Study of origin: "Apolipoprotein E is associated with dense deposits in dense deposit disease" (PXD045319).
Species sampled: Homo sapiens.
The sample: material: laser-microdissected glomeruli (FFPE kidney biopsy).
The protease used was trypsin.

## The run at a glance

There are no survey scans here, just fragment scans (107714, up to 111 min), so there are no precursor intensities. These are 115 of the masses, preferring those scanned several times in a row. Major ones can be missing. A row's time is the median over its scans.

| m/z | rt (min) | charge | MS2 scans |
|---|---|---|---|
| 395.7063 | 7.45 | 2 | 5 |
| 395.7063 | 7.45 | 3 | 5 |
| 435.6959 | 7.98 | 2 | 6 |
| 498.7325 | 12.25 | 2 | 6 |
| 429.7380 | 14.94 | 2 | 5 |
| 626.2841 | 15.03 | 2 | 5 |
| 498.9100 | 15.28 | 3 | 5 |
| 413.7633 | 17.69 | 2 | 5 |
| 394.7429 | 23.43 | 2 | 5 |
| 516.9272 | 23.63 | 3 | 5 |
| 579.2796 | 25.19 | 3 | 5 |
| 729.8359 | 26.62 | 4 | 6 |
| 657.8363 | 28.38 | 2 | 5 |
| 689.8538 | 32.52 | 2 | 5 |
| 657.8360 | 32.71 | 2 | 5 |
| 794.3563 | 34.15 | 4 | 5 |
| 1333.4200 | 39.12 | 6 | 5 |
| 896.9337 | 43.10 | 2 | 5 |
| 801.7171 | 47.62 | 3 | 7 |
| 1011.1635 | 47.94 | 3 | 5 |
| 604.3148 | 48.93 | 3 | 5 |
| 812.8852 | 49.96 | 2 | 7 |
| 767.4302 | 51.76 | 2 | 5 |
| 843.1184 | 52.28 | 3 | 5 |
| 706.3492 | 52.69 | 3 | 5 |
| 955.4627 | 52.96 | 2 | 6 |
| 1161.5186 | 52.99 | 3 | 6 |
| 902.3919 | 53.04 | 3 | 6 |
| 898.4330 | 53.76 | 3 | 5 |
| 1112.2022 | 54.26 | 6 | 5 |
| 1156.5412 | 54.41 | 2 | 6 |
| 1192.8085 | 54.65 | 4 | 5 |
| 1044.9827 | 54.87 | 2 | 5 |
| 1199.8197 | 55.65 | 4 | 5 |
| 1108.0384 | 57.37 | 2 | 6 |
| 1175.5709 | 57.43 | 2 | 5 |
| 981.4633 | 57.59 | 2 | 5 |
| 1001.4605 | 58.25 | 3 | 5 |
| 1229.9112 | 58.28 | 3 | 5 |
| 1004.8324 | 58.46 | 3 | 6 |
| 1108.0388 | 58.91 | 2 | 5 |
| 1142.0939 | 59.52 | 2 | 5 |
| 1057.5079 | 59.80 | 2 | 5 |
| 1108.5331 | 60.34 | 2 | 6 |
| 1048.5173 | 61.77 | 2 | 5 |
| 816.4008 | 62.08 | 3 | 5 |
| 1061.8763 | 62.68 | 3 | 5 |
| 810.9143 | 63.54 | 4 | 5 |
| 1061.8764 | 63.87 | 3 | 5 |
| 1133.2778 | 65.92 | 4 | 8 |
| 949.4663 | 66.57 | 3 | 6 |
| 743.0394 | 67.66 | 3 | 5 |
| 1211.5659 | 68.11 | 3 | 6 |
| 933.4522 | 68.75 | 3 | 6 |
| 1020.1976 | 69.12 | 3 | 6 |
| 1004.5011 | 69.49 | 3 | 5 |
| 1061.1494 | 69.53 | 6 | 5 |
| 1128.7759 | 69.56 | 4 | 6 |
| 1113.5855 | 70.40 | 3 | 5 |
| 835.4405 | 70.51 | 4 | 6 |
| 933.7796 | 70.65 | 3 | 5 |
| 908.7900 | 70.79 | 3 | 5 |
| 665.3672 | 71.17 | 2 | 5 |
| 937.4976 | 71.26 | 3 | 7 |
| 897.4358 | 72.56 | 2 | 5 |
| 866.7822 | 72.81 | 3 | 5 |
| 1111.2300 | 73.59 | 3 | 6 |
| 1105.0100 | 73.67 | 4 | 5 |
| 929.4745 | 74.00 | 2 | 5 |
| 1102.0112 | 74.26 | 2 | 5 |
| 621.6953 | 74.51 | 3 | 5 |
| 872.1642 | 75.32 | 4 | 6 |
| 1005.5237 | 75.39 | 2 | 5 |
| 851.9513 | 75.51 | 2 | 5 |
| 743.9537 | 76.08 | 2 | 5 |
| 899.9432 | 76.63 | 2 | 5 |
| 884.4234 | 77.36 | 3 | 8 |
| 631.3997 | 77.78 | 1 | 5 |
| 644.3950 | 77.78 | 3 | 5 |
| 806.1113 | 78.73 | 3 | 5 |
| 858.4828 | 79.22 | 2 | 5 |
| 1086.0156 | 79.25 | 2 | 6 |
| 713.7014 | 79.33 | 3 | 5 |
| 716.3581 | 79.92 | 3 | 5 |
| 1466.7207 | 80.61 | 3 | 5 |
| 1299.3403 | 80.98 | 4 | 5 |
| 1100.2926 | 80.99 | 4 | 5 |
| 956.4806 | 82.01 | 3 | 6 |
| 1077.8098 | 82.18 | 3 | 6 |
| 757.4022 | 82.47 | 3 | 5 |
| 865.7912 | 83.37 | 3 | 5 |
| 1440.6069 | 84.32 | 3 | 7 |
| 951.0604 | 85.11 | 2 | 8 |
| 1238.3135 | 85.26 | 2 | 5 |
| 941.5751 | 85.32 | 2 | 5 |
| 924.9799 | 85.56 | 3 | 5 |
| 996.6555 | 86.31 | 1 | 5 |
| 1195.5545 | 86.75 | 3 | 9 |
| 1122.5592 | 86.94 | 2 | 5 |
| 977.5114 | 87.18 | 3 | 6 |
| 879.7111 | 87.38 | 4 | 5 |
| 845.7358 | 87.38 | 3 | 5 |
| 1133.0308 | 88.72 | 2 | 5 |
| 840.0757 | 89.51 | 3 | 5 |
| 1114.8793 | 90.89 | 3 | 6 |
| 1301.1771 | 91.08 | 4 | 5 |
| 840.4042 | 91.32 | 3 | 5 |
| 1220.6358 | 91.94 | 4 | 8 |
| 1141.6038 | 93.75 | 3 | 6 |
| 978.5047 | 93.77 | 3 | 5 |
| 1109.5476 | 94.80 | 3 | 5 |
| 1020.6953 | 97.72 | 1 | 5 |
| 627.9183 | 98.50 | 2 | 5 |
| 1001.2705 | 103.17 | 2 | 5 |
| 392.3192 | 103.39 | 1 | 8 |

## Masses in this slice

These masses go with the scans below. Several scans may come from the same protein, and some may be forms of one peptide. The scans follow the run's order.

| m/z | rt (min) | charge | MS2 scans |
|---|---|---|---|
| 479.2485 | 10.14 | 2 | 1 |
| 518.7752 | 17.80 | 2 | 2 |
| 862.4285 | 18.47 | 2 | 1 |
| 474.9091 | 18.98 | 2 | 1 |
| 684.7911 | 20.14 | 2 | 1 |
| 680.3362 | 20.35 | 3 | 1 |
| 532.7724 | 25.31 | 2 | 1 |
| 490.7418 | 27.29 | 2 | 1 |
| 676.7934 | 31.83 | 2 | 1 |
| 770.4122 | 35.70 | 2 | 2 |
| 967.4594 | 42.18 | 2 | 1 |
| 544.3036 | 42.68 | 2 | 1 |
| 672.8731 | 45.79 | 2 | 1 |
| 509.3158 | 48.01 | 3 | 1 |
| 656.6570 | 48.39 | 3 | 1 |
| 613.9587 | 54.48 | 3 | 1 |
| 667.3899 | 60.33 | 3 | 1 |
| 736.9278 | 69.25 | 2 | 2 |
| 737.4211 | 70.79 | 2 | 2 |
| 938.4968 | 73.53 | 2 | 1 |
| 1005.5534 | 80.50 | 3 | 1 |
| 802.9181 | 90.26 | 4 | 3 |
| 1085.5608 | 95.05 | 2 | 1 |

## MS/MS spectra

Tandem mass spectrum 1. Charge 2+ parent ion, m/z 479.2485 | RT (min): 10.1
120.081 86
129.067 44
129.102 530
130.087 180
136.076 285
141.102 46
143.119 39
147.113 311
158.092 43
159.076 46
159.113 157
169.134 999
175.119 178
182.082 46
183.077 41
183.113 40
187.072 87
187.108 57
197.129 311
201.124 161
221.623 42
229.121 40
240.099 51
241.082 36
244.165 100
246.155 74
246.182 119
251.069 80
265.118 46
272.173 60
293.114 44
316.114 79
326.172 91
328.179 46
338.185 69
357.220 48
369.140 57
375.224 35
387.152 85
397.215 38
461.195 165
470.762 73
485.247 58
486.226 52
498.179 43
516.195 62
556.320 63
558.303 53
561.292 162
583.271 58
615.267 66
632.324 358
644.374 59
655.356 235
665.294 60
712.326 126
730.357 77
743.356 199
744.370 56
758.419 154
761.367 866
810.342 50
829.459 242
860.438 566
First choice: PVEAGEEVK, 99%
Ion assignments: 129.067 internal-AG | 129.102 y1-H2O+ | 130.087 y1-NH3+ | 147.113 y1+ | 159.076 internal-GE-CO | 169.134 a2+ | 187.072 internal-GE | 197.129 b2+ | 201.124 internal-VE-CO | 229.121 internal-VE | 246.182 y2+ | 316.114 internal-GEE | 326.172 b3+ | 375.224 y3+ | 387.152 internal-EAGE | 397.215 b4+ | 561.292 y5+ | 583.271 b6+ | 632.324 y6+ | 712.326 b7+ | 743.356 y7-H2O+ | 761.367 y7+ | 860.438 y8+

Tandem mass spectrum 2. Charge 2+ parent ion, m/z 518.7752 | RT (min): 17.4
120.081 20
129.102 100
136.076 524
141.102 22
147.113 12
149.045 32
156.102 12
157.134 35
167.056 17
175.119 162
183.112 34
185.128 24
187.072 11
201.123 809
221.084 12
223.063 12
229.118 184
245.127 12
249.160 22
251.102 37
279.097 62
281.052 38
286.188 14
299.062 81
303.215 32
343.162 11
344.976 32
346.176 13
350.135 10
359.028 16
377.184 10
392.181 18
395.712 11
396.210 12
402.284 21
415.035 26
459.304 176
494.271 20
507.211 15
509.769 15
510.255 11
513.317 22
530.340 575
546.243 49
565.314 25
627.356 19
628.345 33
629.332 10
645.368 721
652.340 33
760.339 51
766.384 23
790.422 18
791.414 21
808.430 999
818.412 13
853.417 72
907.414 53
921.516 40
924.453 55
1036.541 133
First choice: DLYDAGVKR, 99%
Ion assignments: 136.076 immonium Y | 175.119 y1+ | 187.072 internal-DA | 201.123 a2+ | 229.118 b2+ | 251.102 internal-YD-CO | 279.097 internal-YD | 286.188 y2-NH3+ | 303.215 y2+ | 343.162 internal-DAGV | 350.135 internal-YDA | 392.181 b3+ | 395.712 y7-H2O++ | 396.210 y7-NH3++ | 402.284 y3+ | 459.304 y4+ | 507.211 b4+ | 509.769 p-H2O++ | 510.255 p-NH3++ | 513.317 y5-NH3+ | 530.340 y5+ | 627.356 y6-H2O+ | 628.345 y6-NH3+ | 645.368 y6+ | 790.422 y7-H2O+ | 791.414 y7-NH3+ | 808.430 y7+ | 921.516 y8+ | 1036.541 p+
Further peaks fit a co-eluting peptide: IASNSATAFR (2+), giving 185.128 b2+ | 494.271 y4+ | 565.314 y5+ | 652.340 y6+ | 766.384 y7+ | 853.417 y8+ | 924.453 y9+

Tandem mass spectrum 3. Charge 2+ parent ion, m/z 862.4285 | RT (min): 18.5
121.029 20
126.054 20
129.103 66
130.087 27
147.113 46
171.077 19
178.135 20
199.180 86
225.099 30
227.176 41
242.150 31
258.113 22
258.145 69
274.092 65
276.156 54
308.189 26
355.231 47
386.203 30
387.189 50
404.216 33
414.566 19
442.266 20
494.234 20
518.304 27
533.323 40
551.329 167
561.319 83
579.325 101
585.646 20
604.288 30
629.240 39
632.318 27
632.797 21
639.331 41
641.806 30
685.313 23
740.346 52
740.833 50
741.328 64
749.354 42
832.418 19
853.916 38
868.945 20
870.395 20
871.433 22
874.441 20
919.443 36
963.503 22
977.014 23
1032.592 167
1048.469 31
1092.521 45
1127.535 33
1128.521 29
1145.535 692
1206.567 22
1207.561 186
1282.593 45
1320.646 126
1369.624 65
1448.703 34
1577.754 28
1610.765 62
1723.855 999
First choice: LIQSHPESAEDLQEK, 99%
Ion assignments: 129.103 y1-H2O+ | 130.087 y1-NH3+ | 147.113 y1+ | 199.180 a2+ | 225.099 internal-SH | 227.176 b2+ | 242.150 internal-IQ | 258.145 y2-H2O+ | 276.156 y2+ | 355.231 b3+ | 386.203 y3-H2O+ | 387.189 y3-NH3+ | 404.216 y3+ | 442.266 b4+ | 551.329 a5+ | 561.319 b5-H2O+ | 579.325 b5+ | 604.288 b11++ | 629.240 internal-PESAED | 632.318 y5+ | 632.797 y11-H2O++ | 641.806 y11++ | 685.313 y12++ | 740.346 y13-H2O++ | 740.833 y13-NH3++ | 741.328 y13-NH3++ M+1 | 749.354 y13++ | 832.418 y7+ | 853.916 p-NH3++ | 874.441 b8-H2O+ | 919.443 y8+ | 963.503 b9+ | 1048.469 y9+ | 1092.521 b10+ | 1127.535 y10-H2O+ | 1128.521 y10-NH3+ | 1145.535 y10+ | 1207.561 b11+ | 1282.593 y11+ | 1320.646 b12+ | 1369.624 y12+ | 1448.703 b13+ | 1577.754 b14+ | 1610.765 y14+ | 1723.855 p+

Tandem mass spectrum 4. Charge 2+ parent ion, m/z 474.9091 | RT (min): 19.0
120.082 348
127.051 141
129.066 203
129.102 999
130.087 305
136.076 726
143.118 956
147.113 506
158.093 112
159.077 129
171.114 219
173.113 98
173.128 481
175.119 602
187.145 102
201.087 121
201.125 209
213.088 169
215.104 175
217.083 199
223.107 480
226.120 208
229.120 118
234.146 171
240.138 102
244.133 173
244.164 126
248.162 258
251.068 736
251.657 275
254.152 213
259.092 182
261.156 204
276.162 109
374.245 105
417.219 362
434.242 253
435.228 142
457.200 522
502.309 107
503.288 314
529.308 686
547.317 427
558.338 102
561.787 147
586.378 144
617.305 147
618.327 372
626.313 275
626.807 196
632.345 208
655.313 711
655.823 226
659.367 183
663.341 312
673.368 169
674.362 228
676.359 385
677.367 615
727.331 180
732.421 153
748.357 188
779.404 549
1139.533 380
First choice: no confident match

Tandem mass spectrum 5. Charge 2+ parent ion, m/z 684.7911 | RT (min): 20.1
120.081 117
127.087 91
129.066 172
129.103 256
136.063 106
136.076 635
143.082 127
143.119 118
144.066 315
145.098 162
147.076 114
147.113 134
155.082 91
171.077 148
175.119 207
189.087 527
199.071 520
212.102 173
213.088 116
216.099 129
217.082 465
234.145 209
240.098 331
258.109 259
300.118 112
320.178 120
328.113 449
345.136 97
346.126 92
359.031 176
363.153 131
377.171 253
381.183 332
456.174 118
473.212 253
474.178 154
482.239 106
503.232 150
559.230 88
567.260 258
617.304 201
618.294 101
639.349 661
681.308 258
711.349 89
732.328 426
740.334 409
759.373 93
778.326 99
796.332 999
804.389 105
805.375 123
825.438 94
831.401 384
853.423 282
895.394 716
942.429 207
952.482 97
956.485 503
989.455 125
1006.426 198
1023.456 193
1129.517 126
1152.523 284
First choice: DTEQVDNWM(ox)SK, 99%
Ion assignments: 129.103 y1-H2O+ | 147.113 y1+ | 189.087 a2+ | 199.071 b2-H2O+ | 217.082 b2+ | 234.145 y2+ | 328.113 b3-H2O+ | 346.126 b3+ | 381.183 y3+ | 456.174 b4-H2O+ | 474.178 b4+ | 503.232 y8-H2O++ | 567.260 y4+ | 617.304 y5-CH4SO+ | 681.308 y5+ | 732.328 y6-CH4SO+ | 778.326 y6-H2O+ | 796.332 y6+ | 831.401 y7-CH4SO+ | 895.394 y7+ | 1006.426 y8-NH3+ | 1023.456 y8+

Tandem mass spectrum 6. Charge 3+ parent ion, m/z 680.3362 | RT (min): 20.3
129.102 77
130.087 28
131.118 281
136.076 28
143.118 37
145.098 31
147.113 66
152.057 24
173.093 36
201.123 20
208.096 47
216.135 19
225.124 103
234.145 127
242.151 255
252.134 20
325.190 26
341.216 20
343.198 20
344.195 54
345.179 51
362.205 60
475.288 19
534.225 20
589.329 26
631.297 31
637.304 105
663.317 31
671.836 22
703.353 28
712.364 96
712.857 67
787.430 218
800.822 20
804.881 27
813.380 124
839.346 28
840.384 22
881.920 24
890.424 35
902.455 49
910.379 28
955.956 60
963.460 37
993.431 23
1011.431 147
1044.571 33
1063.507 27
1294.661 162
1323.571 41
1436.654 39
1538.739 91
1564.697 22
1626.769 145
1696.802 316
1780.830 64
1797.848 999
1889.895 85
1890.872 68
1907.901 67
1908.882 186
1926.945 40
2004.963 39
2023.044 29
First choice: LQTASDESYK(me)DPTNIQSK, 90%
Ion assignments: 129.102 y1-H2O+ | 130.087 y1-NH3+ | 136.076 immonium Y | 147.113 y1+ | 173.093 y3-NH3++ | 216.135 y2-H2O+ | 225.124 b2-NH3+ | 234.145 y2+ | 242.151 b2+ | 325.190 b3-H2O+ | 343.198 b3+ | 344.195 y3-H2O+ | 345.179 y3-NH3+ | 362.205 y3+ | 475.288 y4+ | 589.329 y5+ | 703.353 y12-H2O++ | 712.364 y12++ | 787.430 y7+ | 804.881 y14-NH3++ | 813.380 y14++ | 840.384 y15-NH3++ | 890.424 y16-H2O++ | 902.455 y8+ | 963.460 y17++ | 1044.571 y9+ | 1294.661 y11+ | 1538.739 y13+ | 1564.697 b14+ | 1696.802 y15+ | 1780.830 y16-NH3+ | 1797.848 y16+ | 1907.901 y17-H2O+ | 1908.882 y17-NH3+

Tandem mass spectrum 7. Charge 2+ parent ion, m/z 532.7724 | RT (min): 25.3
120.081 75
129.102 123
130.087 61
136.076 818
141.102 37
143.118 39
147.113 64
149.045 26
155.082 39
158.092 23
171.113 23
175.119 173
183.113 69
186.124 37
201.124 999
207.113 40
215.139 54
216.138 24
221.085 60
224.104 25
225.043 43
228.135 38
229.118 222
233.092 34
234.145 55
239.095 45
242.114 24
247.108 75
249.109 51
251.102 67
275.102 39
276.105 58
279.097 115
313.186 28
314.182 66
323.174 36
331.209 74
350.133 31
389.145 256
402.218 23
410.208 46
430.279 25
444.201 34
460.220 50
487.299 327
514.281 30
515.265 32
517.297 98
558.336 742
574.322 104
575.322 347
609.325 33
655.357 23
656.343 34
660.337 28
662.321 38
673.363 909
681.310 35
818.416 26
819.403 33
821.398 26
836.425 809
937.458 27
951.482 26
Compared with scan 2, this peptide measures about 27.99 Da heavier. Shared peaks include scan 2's b2+ and y1+. Moved by the same mass: that scan's y2+ to 331.209, y3+ to 430.279, y4+ to 487.299, y5+ to 558.336, y6+ to 673.363.
First choice: DLYDAGVK(fo)R, 90%
Ion assignments: 136.076 immonium Y | 158.092 y1-NH3+ | 175.119 y1+ | 201.124 a2+ | 228.135 internal-AGV | 229.118 b2+ | 251.102 internal-YD-CO | 279.097 internal-YD | 313.186 internal-GVK(fo) | 314.182 y2-NH3+ | 331.209 y2+ | 350.133 internal-YDA | 410.208 y7-NH3++ | 430.279 y3+ | 487.299 y4+ | 558.336 y5+ | 655.357 y6-H2O+ | 656.343 y6-NH3+ | 673.363 y6+ | 818.416 y7-H2O+ | 819.403 y7-NH3+ | 836.425 y7+

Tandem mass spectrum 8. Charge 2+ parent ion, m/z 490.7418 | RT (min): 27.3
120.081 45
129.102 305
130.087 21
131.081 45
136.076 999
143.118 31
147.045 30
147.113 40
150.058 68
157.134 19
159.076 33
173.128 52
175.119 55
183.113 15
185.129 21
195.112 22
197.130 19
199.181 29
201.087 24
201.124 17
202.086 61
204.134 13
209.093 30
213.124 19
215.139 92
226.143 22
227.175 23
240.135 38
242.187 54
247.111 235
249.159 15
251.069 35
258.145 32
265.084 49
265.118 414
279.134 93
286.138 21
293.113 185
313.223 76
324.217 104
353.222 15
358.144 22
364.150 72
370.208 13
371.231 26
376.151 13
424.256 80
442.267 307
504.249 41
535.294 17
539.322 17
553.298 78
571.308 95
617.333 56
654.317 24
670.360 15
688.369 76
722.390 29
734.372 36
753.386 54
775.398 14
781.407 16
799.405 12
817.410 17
First choice: YEALKEPM, 99%
Ion assignments: 136.076 immonium Y | 150.058 y1+ | 157.134 internal-AL-CO | 185.129 internal-AL | 201.087 internal-EA | 240.135 internal-KE-H2O | 242.187 internal-LK | 247.111 y2+ | 258.145 internal-KE | 265.118 a2+ | 293.113 b2+ | 313.223 internal-ALK | 358.144 y3-H2O+ | 364.150 b3+ | 371.231 internal-LKE | 376.151 y3+ | 442.267 internal-EALK | 504.249 y4+ | 617.333 y5+ | 670.360 y6-H2O+ | 688.369 y6+ | 734.372 b6+ | 799.405 y7-H2O+ | 817.410 y7+

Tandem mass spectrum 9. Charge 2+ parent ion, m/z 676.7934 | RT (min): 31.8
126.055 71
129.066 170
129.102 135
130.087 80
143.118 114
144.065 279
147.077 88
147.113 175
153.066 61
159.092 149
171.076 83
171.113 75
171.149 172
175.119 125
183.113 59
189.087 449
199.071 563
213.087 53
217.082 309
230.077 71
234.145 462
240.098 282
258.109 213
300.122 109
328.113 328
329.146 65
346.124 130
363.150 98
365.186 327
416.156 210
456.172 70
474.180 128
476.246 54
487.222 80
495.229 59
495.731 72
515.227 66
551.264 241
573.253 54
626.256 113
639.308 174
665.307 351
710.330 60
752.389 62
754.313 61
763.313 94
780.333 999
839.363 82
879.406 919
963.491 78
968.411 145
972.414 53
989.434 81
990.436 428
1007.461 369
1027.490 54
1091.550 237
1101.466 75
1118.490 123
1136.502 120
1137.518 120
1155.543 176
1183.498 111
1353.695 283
Compared with scan 5, this peptide measures about 16.00 Da lighter. The peaks in common include that scan's b2+, b3+, b4+, y1+ and y2+. Moved by the same mass: scan 5's y3+ to 365.186, y4+ to 551.264, y5+ to 665.307, y6+ to 780.333, y7+ to 879.406.
First choice: DTEQVDNWMSK, 99%
Ion assignments: 129.102 y1-H2O+ | 130.087 y1-NH3+ | 147.113 y1+ | 159.092 immonium W | 189.087 a2+ | 199.071 b2-H2O+ | 217.082 b2+ | 230.077 internal-DN | 234.145 y2+ | 240.098 internal-EQ-H2O | 258.109 internal-EQ | 328.113 b3-H2O+ | 329.146 internal-VDN | 346.124 b3+ | 365.186 y3+ | 416.156 internal-DNW | 456.172 b4-H2O+ | 474.180 b4+ | 495.229 y8-H2O++ | 495.731 y8-H2O++ M+1 | 515.227 internal-VDNW | 551.264 y4+ | 573.253 b5+ | 665.307 y5+ | 763.313 y6-NH3+ | 780.333 y6+ | 879.406 y7+ | 990.436 y8-NH3+ | 1007.461 y8+ | 1118.490 y9-H2O+ | 1136.502 y9+

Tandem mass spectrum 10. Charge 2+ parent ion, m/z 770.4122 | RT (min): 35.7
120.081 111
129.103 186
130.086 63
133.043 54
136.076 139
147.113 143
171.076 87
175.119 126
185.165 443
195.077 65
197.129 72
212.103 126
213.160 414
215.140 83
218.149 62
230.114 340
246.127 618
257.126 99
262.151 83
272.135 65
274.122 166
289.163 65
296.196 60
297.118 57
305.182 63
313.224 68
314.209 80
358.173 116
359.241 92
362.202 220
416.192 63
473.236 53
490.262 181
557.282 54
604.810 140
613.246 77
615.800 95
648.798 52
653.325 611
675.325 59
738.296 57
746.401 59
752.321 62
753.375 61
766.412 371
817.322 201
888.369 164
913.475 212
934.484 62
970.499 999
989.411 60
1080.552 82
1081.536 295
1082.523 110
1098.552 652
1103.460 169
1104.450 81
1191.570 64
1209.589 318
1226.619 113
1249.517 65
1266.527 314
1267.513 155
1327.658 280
First choice: VLTQQGFIYQGSAK, 99%
Ion assignments: 120.081 immonium F | 129.103 y1-H2O+ | 130.086 y1-NH3+ | 136.076 immonium Y | 147.113 y1+ | 185.165 a2+ | 197.129 internal-LT-H2O | 212.103 internal-TQ-H2O | 213.160 b2+ | 215.140 internal-LT | 218.149 y2+ | 230.114 internal-TQ | 257.126 internal-QQ | 296.196 b3-H2O+ | 305.182 y3+ | 314.209 b3+ | 358.173 internal-TQQ | 362.202 y4+ | 473.236 y5-NH3+ | 490.262 y5+ | 604.810 y11-H2O++ | 653.325 y6+ | 766.412 y7+ | 913.475 y8+ | 970.499 y9+ | 1080.552 y10-H2O+ | 1081.536 y10-NH3+ | 1098.552 y10+ | 1209.589 y11-NH3+ | 1226.619 y11+ | 1327.658 y12+

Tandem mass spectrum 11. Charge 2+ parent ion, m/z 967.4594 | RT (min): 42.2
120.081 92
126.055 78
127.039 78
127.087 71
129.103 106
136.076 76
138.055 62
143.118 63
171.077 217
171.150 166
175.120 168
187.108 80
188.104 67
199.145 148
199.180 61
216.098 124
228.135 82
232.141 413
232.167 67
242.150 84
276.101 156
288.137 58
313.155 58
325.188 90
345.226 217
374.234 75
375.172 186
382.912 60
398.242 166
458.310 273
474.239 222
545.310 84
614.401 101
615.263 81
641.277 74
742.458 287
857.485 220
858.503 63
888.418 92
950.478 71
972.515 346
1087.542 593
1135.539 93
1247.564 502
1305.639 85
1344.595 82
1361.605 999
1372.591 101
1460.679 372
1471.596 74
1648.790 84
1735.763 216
First choice: VVSGMVNC(cam)N(deam)DDQGVLLGR, 99%
Ion assignments: 171.150 a2+ | 175.120 y1+ | 187.108 internal-VS | 199.145 b2+ | 232.141 y2+ | 276.101 internal-SGM | 288.137 internal-GMV | 325.188 b4-H2O+ | 345.226 y3+ | 375.172 internal-VSGM | 398.242 internal-QGVL | 458.310 y4+ | 474.239 b5+ | 614.401 y6+ | 742.458 y7+ | 857.485 y8+ | 972.515 y9+ | 1087.542 y10+ | 1247.564 y11+ | 1344.595 y12-NH3+ | 1361.605 y12+ | 1460.679 y13+

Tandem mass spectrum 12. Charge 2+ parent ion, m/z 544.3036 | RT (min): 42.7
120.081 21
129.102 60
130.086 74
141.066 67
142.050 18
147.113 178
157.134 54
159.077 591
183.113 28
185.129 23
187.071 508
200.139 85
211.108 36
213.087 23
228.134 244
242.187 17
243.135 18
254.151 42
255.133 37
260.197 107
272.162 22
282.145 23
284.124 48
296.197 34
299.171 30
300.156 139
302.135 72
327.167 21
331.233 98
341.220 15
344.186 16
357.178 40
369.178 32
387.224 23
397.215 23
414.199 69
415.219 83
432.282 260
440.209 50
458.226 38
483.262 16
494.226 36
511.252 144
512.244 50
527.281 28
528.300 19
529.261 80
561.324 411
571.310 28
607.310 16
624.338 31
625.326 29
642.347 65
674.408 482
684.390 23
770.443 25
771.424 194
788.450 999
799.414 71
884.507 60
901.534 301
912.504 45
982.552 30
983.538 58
First choice: DALNIETAIK, 99%
Ion assignments: 129.102 y1-H2O+ | 130.086 y1-NH3+ | 147.113 y1+ | 157.134 internal-AL-CO | 159.077 a2+ | 185.129 internal-AL | 187.071 b2+ | 200.139 internal-LN-CO | 228.134 internal-LN | 242.187 y2-H2O+ | 243.135 internal-IE | 260.197 y2+ | 272.162 a3+ | 282.145 b3-H2O+ | 284.124 internal-ETA-H2O | 299.171 internal-ALN | 300.156 b3+ | 302.135 internal-ETA | 331.233 y3+ | 341.220 internal-LNI | 357.178 internal-NIE | 414.199 b4+ | 415.219 internal-IETA | 432.282 y4+ | 458.226 internal-NIET | 527.281 b5+ | 561.324 y5+ | 674.408 y6+ | 770.443 y7-H2O+ | 771.424 y7-NH3+ | 788.450 y7+ | 884.507 y8-NH3+ | 901.534 y8+

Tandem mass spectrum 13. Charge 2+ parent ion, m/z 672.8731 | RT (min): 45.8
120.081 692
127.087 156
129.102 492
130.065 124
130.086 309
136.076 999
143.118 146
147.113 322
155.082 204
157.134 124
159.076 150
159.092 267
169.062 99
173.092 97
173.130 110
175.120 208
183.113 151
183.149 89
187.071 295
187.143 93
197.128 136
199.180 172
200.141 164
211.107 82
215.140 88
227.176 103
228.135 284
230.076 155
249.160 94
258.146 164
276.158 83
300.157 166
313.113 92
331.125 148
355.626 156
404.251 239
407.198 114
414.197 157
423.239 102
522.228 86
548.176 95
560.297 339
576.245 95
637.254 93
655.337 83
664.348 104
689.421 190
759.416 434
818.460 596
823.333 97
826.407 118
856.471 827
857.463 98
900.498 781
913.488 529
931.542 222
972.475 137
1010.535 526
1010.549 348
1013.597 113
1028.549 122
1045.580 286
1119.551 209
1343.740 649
Against scan 12, the neutral mass is about 257.14 Da heavier. Recurring here: scan 12's b2+, b3+, b4+ and y1+. Shifted by that mass: scan 12's y4+ to 689.421 (y6+ here), y5+ to 818.460 (y7+ here), y6+ to 931.542 (y8+ here), y7+ to 1045.580 (y9+ here).
First choice: DALNIETAIKT(fo)K, 60%; else DALNIETAIK(fo)TK, 30%
Localization is not certain.
Ion assignments, assuming the first: 129.102 y1-H2O+ | 130.086 y1-NH3+ | 147.113 y1+ | 159.076 a2+ | 169.062 b2-H2O+ | 187.071 b2+ | 258.146 y2-H2O+ | 276.158 y2+ | 300.157 b3+ | 404.251 y3+ | 414.197 b4+ | 664.348 p-NH3++ | 689.421 y6+ | 818.460 y7+ | 931.542 y8+ | 1028.549 y9-NH3+ | 1045.580 y9+

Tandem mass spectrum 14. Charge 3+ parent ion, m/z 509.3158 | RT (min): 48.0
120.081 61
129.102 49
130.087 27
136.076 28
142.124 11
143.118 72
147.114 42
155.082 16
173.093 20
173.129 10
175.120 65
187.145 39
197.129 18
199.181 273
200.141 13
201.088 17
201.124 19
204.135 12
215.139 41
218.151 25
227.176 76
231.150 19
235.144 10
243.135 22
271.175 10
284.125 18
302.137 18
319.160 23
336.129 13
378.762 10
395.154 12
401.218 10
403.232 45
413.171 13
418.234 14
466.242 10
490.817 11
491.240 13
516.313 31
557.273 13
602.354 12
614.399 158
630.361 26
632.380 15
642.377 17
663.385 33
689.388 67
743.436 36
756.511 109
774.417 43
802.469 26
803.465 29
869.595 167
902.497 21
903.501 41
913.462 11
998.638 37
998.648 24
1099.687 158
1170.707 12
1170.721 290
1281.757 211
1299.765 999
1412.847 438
First choice: LLEATELKGIK(ac)LR, 50%; else LLEATELK(ac)GIKLR, 40%
Localization is not certain.
Ion assignments, assuming the first: 143.118 immonium K(ac) | 155.082 internal-AT-H2O | 173.093 internal-AT | 175.120 y1+ | 199.181 a2+ | 201.088 internal-EA | 215.139 internal-LE-CO | 227.176 b2+ | 243.135 internal-LE | 271.175 y2-NH3+ | 284.125 internal-EAT-H2O | 302.137 internal-EAT | 378.762 y6++ | 490.817 y8-H2O++ | 756.511 y6+ | 869.595 y7+ | 998.638 y8+ | 1099.687 y9+ | 1170.721 y10+ | 1281.757 y11-H2O+ | 1299.765 y11+ | 1412.847 y12+

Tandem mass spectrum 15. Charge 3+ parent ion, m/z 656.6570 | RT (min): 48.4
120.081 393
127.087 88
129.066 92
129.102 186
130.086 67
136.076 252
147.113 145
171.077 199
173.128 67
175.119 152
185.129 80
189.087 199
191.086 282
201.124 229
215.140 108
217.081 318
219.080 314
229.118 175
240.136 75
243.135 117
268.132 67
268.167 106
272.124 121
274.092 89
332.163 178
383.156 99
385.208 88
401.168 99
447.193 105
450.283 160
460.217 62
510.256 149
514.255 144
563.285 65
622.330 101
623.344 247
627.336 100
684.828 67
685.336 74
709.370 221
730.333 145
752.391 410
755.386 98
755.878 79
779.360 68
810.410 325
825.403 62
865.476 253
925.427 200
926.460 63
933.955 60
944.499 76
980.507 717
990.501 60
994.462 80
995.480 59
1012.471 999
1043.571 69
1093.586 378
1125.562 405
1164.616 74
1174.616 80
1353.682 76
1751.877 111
First choice: TDLEK(fo)DIISDTSGDFRK, 90%
Ion assignments: 120.081 immonium F | 129.102 y1-H2O+ | 130.086 y1-NH3+ | 147.113 y1+ | 189.087 a2+ | 217.081 b2+ | 383.156 internal-EK(fo)D-H2O | 385.208 internal-K(fo)DI | 401.168 internal-EK(fo)D | 450.283 y3+ | 514.255 internal-DLEK(fo) | 563.285 y10++ | 622.330 y5+ | 709.370 y6+ | 730.333 b6+ | 755.386 y13++ | 810.410 y7+ | 825.403 b7-H2O+ | 925.427 y8+ | 933.955 y16++ | 994.462 y9-H2O+ | 1012.471 y9+ | 1125.562 y10+ | 1353.682 y12+ | 1751.877 y15+

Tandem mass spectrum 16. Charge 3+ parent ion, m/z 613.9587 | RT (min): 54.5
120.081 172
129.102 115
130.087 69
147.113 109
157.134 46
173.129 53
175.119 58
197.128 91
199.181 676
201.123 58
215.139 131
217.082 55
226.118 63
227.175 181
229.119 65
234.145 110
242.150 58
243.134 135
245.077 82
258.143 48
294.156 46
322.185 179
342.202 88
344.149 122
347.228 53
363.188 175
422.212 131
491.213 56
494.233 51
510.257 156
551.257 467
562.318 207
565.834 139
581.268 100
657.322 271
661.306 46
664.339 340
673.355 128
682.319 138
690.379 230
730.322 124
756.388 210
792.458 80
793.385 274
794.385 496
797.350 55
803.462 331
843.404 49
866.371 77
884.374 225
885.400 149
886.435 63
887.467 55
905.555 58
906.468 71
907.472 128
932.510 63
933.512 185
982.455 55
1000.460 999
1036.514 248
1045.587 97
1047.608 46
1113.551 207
Compared with scan 15, this peptide measures about 128.09 Da lighter. Recurring here: that scan's b2+ and b6+. Shifted by that mass: that scan's y3+ to 322.185 (y2+ here), y5+ to 494.233 (y4+ here), y6+ to 581.268 (y5+ here), y7+ to 682.319 (y6+ here), y8+ to 797.350 (y7+ here).
First choice: TDLEK(fo)DIISDTSGDFR, 65%; else (fo)-TDLEKDIISDTSGDFR, 15%; else T(fo)DLEKDIISDTSGDFR, 5%
Localization is not certain.
Ion assignments, assuming the first: 120.081 immonium F | 175.119 y1+ | 217.082 b2+ | 322.185 y2+ | 422.212 b7++ | 494.233 y4+ | 581.268 y5+ | 682.319 y6+ | 730.322 b6+ | 797.350 y7+ | 843.404 b7+ | 866.371 y8-H2O+ | 884.374 y8+

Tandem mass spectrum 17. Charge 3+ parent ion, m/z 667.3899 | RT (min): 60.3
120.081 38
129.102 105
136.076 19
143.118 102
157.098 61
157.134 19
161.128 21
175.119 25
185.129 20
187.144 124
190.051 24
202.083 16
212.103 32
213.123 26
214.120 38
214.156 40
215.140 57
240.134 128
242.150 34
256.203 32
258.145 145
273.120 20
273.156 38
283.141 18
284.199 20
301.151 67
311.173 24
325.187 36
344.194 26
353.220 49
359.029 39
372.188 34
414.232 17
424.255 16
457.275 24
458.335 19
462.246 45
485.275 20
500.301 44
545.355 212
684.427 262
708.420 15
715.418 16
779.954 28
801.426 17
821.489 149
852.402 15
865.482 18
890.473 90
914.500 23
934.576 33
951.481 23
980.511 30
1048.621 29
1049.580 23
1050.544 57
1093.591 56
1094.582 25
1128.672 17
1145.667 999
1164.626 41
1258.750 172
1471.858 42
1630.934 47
First choice: none found

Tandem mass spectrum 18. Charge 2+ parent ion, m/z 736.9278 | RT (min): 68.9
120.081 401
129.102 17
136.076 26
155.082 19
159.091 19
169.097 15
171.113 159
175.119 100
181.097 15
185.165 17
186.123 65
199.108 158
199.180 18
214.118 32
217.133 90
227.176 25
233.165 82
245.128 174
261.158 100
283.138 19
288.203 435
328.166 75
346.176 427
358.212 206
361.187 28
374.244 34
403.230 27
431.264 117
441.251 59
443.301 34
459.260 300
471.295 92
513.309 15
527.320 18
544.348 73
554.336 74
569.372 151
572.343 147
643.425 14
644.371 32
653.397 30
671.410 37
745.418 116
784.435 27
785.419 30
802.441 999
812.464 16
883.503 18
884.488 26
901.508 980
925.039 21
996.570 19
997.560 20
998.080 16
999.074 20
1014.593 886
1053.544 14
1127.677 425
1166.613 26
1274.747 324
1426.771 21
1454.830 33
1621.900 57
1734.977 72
First choice: TPFLLVGTQIDLR, 99%
Ion assignments: 120.081 immonium F | 171.113 a2+ | 175.119 y1+ | 181.097 b2-H2O+ | 199.108 b2+ | 199.180 internal-LL-CO | 217.133 internal-PF-CO | 227.176 internal-LL | 233.165 internal-FL-CO | 245.128 internal-PF | 261.158 internal-FL | 288.203 y2+ | 328.166 b3-H2O+ | 346.176 b3+ | 358.212 internal-PFL | 374.244 internal-FLL | 403.230 y3+ | 431.264 a4+ | 441.251 b4-H2O+ | 459.260 b4+ | 471.295 internal-PFLL | 544.348 a5+ | 554.336 b5-H2O+ | 572.343 b5+ | 644.371 y5+ | 653.397 b6-H2O+ | 671.410 b6+ | 745.418 y6+ | 784.435 y7-H2O+ | 785.419 y7-NH3+ | 802.441 y7+ | 883.503 y8-H2O+ | 884.488 y8-NH3+ | 901.508 y8+ | 997.560 y9-NH3+ | 1014.593 y9+ | 1127.677 y10+ | 1274.747 y11+

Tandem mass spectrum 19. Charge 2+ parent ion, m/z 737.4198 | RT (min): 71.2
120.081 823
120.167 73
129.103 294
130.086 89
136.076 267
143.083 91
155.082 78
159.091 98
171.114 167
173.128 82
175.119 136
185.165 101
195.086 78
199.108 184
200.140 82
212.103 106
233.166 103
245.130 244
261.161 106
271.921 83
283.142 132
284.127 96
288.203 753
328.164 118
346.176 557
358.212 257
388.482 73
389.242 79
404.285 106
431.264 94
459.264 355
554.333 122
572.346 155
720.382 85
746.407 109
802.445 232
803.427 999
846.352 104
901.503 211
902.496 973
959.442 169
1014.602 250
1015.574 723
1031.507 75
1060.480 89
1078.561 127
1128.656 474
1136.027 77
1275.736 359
Compared with scan 18, this peptide measures about 0.98 Da heavier. Shared peaks include that scan's b2+, b3+, b4+, b5+, y1+ and y2+. Moved by the same mass: scan 18's y6+ to 746.407, y7+ to 803.427, y8+ to 902.496, y9+ to 1015.574, y10+ to 1128.656.
First choice: TPFLLVGTQ(deam)IDLR, 90%
Ion assignments: 120.081 immonium F | 171.114 a2+ | 175.119 y1+ | 199.108 b2+ | 233.166 internal-FL-CO | 245.130 internal-PF | 261.161 internal-FL | 288.203 y2+ | 328.164 b3-H2O+ | 346.176 b3+ | 358.212 internal-PFL | 431.264 a4+ | 459.264 b4+ | 554.333 b5-H2O+ | 572.346 b5+ | 746.407 y6+ | 803.427 y7+ | 902.496 y8+ | 1015.574 y9+ | 1128.656 y10+ | 1275.736 y11+

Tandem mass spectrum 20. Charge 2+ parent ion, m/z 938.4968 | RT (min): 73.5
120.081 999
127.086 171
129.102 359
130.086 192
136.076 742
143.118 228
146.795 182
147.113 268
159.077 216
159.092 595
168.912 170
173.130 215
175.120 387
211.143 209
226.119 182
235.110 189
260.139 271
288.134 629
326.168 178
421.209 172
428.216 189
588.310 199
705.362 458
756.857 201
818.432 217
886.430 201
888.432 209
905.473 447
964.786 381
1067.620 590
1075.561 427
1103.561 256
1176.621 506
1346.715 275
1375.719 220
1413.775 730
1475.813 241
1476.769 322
First choice: no confident match

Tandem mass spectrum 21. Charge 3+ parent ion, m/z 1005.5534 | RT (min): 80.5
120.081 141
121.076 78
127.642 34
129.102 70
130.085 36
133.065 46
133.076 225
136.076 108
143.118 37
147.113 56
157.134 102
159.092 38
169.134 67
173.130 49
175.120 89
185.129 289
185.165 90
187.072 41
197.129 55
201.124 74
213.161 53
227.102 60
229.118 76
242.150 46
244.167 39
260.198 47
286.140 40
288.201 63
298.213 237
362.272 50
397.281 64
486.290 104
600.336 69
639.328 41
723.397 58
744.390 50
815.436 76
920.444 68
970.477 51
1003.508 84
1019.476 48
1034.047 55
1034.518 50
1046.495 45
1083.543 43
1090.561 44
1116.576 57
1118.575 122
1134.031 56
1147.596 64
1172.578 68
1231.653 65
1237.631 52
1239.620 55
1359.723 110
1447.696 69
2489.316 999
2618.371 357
First choice: ALLVEPVINSYLLAERDLYLENPEIK, 90%
Ion assignments: 129.102 y1-H2O+ | 130.085 y1-NH3+ | 136.076 immonium Y | 147.113 y1+ | 157.134 a2+ | 169.134 internal-PV-CO | 185.129 b2+ | 185.165 internal-LV-CO | 197.129 internal-PV | 201.124 internal-VE-CO | 213.161 internal-LV | 227.102 internal-EP | 229.118 internal-VE | 260.198 y2+ | 298.213 b3+ | 397.281 b4+ | 486.290 y4+ | 600.336 y5+ | 1090.561 y18++ | 2489.316 y21+ | 2618.371 y22+

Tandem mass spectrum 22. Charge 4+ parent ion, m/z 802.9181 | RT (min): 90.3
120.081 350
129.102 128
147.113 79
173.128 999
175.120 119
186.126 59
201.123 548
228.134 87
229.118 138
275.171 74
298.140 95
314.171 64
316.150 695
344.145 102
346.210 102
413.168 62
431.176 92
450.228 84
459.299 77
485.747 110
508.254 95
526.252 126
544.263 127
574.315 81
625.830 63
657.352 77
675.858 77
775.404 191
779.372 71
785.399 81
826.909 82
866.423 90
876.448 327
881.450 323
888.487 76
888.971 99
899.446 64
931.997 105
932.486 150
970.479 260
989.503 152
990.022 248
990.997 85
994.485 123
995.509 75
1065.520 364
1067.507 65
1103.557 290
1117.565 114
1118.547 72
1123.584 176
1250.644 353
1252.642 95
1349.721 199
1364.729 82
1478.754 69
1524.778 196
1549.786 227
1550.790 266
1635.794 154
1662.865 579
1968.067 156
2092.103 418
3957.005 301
First choice: EVK(me)GDLENAFLNLVQC(cam)IQNKPLYFADR, 65%; else EVKGD(me)LENAFLNLVQC(cam)IQNKPLYFADR, 15%; else EVKGDLE(me)NAFLNLVQC(cam)IQNKPLYFADR, 5%
Localization is not certain.
Ion assignments, assuming the first: 120.081 immonium F | 175.120 y1+ | 201.123 a2+ | 229.118 b2+ | 450.228 b8++ | 485.747 b9++ | 508.254 y4+ | 526.252 b5-NH3+ | 785.399 b7+ | 826.909 y13++ | 876.448 y14++ | 881.450 y7+ | 899.446 b8+ | 970.479 b9+ | 990.022 y16++ | 1117.565 b10+ | 1123.584 y9+ | 1364.729 y11+ | 1524.778 y12+ | 1635.794 y13-NH3+ | 2092.103 y17+

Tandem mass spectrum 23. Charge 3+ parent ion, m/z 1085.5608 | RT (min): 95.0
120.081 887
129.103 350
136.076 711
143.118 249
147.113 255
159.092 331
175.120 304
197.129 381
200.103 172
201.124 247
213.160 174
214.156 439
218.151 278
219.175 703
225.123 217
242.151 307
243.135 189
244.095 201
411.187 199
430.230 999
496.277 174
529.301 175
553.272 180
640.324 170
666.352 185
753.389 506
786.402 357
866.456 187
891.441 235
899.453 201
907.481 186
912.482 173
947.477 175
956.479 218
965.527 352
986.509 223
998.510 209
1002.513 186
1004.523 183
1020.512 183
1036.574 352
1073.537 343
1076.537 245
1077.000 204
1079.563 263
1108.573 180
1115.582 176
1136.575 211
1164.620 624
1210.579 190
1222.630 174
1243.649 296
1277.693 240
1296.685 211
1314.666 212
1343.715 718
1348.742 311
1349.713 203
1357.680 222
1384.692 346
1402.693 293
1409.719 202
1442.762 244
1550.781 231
First choice: ASLDRPFTNLESAFYSIVGLSSLGAQ(deam)VPDAK, 85%
Ion assignments: 120.081 immonium F | 129.103 y1-H2O+ | 136.076 immonium Y | 147.113 y1+ | 201.124 y2-NH3+ | 218.151 y2+ | 242.151 internal-LGA | 430.230 y4+ | 529.301 y5+ | 640.324 y6-H2O+ | 786.402 y8+ | 891.441 b16-H2O++ | 986.509 y10+ | 1002.513 b9+ | 1073.537 y11+ | 1079.563 p-H2O+++ | 1115.582 b10+ | 1243.649 y13+ | 1384.692 b13-H2O+ | 1402.693 b13+

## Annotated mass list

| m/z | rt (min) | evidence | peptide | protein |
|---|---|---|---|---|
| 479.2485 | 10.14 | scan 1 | PVEAGEEVK | TGM2 |
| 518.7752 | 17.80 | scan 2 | DLYDAGVKR | ANXA2 (or a close relative) |
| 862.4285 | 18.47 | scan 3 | LIQSHPESAEDLQEK | SPTAN1 |
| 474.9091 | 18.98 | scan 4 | unlabelled | - |
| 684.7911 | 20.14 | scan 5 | DTEQVDNWM(ox)SK | SPTAN1 |
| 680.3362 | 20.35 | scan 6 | LQTASDESYK(me)DPTNIQSK | SPTAN1 |
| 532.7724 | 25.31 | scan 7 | DLYDAGVK(fo)R | ANXA2 (or a close relative) |
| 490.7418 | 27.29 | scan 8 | YEALKEPM | SPTAN1 |
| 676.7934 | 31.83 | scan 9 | DTEQVDNWMSK | SPTAN1 |
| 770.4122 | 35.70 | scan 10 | VLTQQGFIYQGSAK | TGM2 |
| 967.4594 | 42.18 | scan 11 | VVSGMVNC(cam)N(deam)DDQGVLLGR | TGM2 |
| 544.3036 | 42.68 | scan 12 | DALNIETAIK | ANXA2 (or a close relative) |
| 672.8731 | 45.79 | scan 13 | DALNIETAIKT(fo)K (site uncertain) | ANXA2 (or a close relative) |
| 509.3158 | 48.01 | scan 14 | LLEATELKGIK(ac)LR (site uncertain) | SPTAN1 |
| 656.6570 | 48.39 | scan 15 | TDLEK(fo)DIISDTSGDFRK | ANXA2 (or a close relative) |
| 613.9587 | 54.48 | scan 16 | TDLEK(fo)DIISDTSGDFR (site uncertain) | ANXA2 (or a close relative) |
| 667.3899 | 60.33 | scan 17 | unlabelled | - |
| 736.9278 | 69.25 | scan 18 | TPFLLVGTQIDLR | CDC42 |
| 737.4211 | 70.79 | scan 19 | TPFLLVGTQ(deam)IDLR | CDC42 |
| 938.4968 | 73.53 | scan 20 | unlabelled | - |
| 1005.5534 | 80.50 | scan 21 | ALLVEPVINSYLLAERDLYLENPEIK | TGM2 |
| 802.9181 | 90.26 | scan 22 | EVK(me)GDLENAFLNLVQC(cam)IQNKPLYFADR (site uncertain) | ANXA2 |
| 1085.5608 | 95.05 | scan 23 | ASLDRPFTNLESAFYSIVGLSSLGAQ(deam)VPDAK | RPN2 |

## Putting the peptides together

- Scans 1, 10, 11 and 21: 4 peptides of Protein-glutamine gamma-glutamyltransferase 2 (TGM2, P21980). These scans cover residues 160-173, 223-240, 565-590 and 641-649 of its 687 residues.
- Scans 2, 7, 12, 13, 15, 16 and 22: 6 peptides of Annexin A2 (ANXA2, P07355). These scans cover residues 38-49, 153-169, 197-205 and 247-273 of its 339 residues. 5 of the peptides could also come from a close relative.
- Scans 3, 5, 6, 8, 9 and 14: 5 peptides of Spectrin alpha chain, non-erythrocytic 1 (SPTAN1, Q13813). These scans cover residues 475-485, 663-675, 766-773, 1299-1313 and 1571-1588 of its 2472 residues.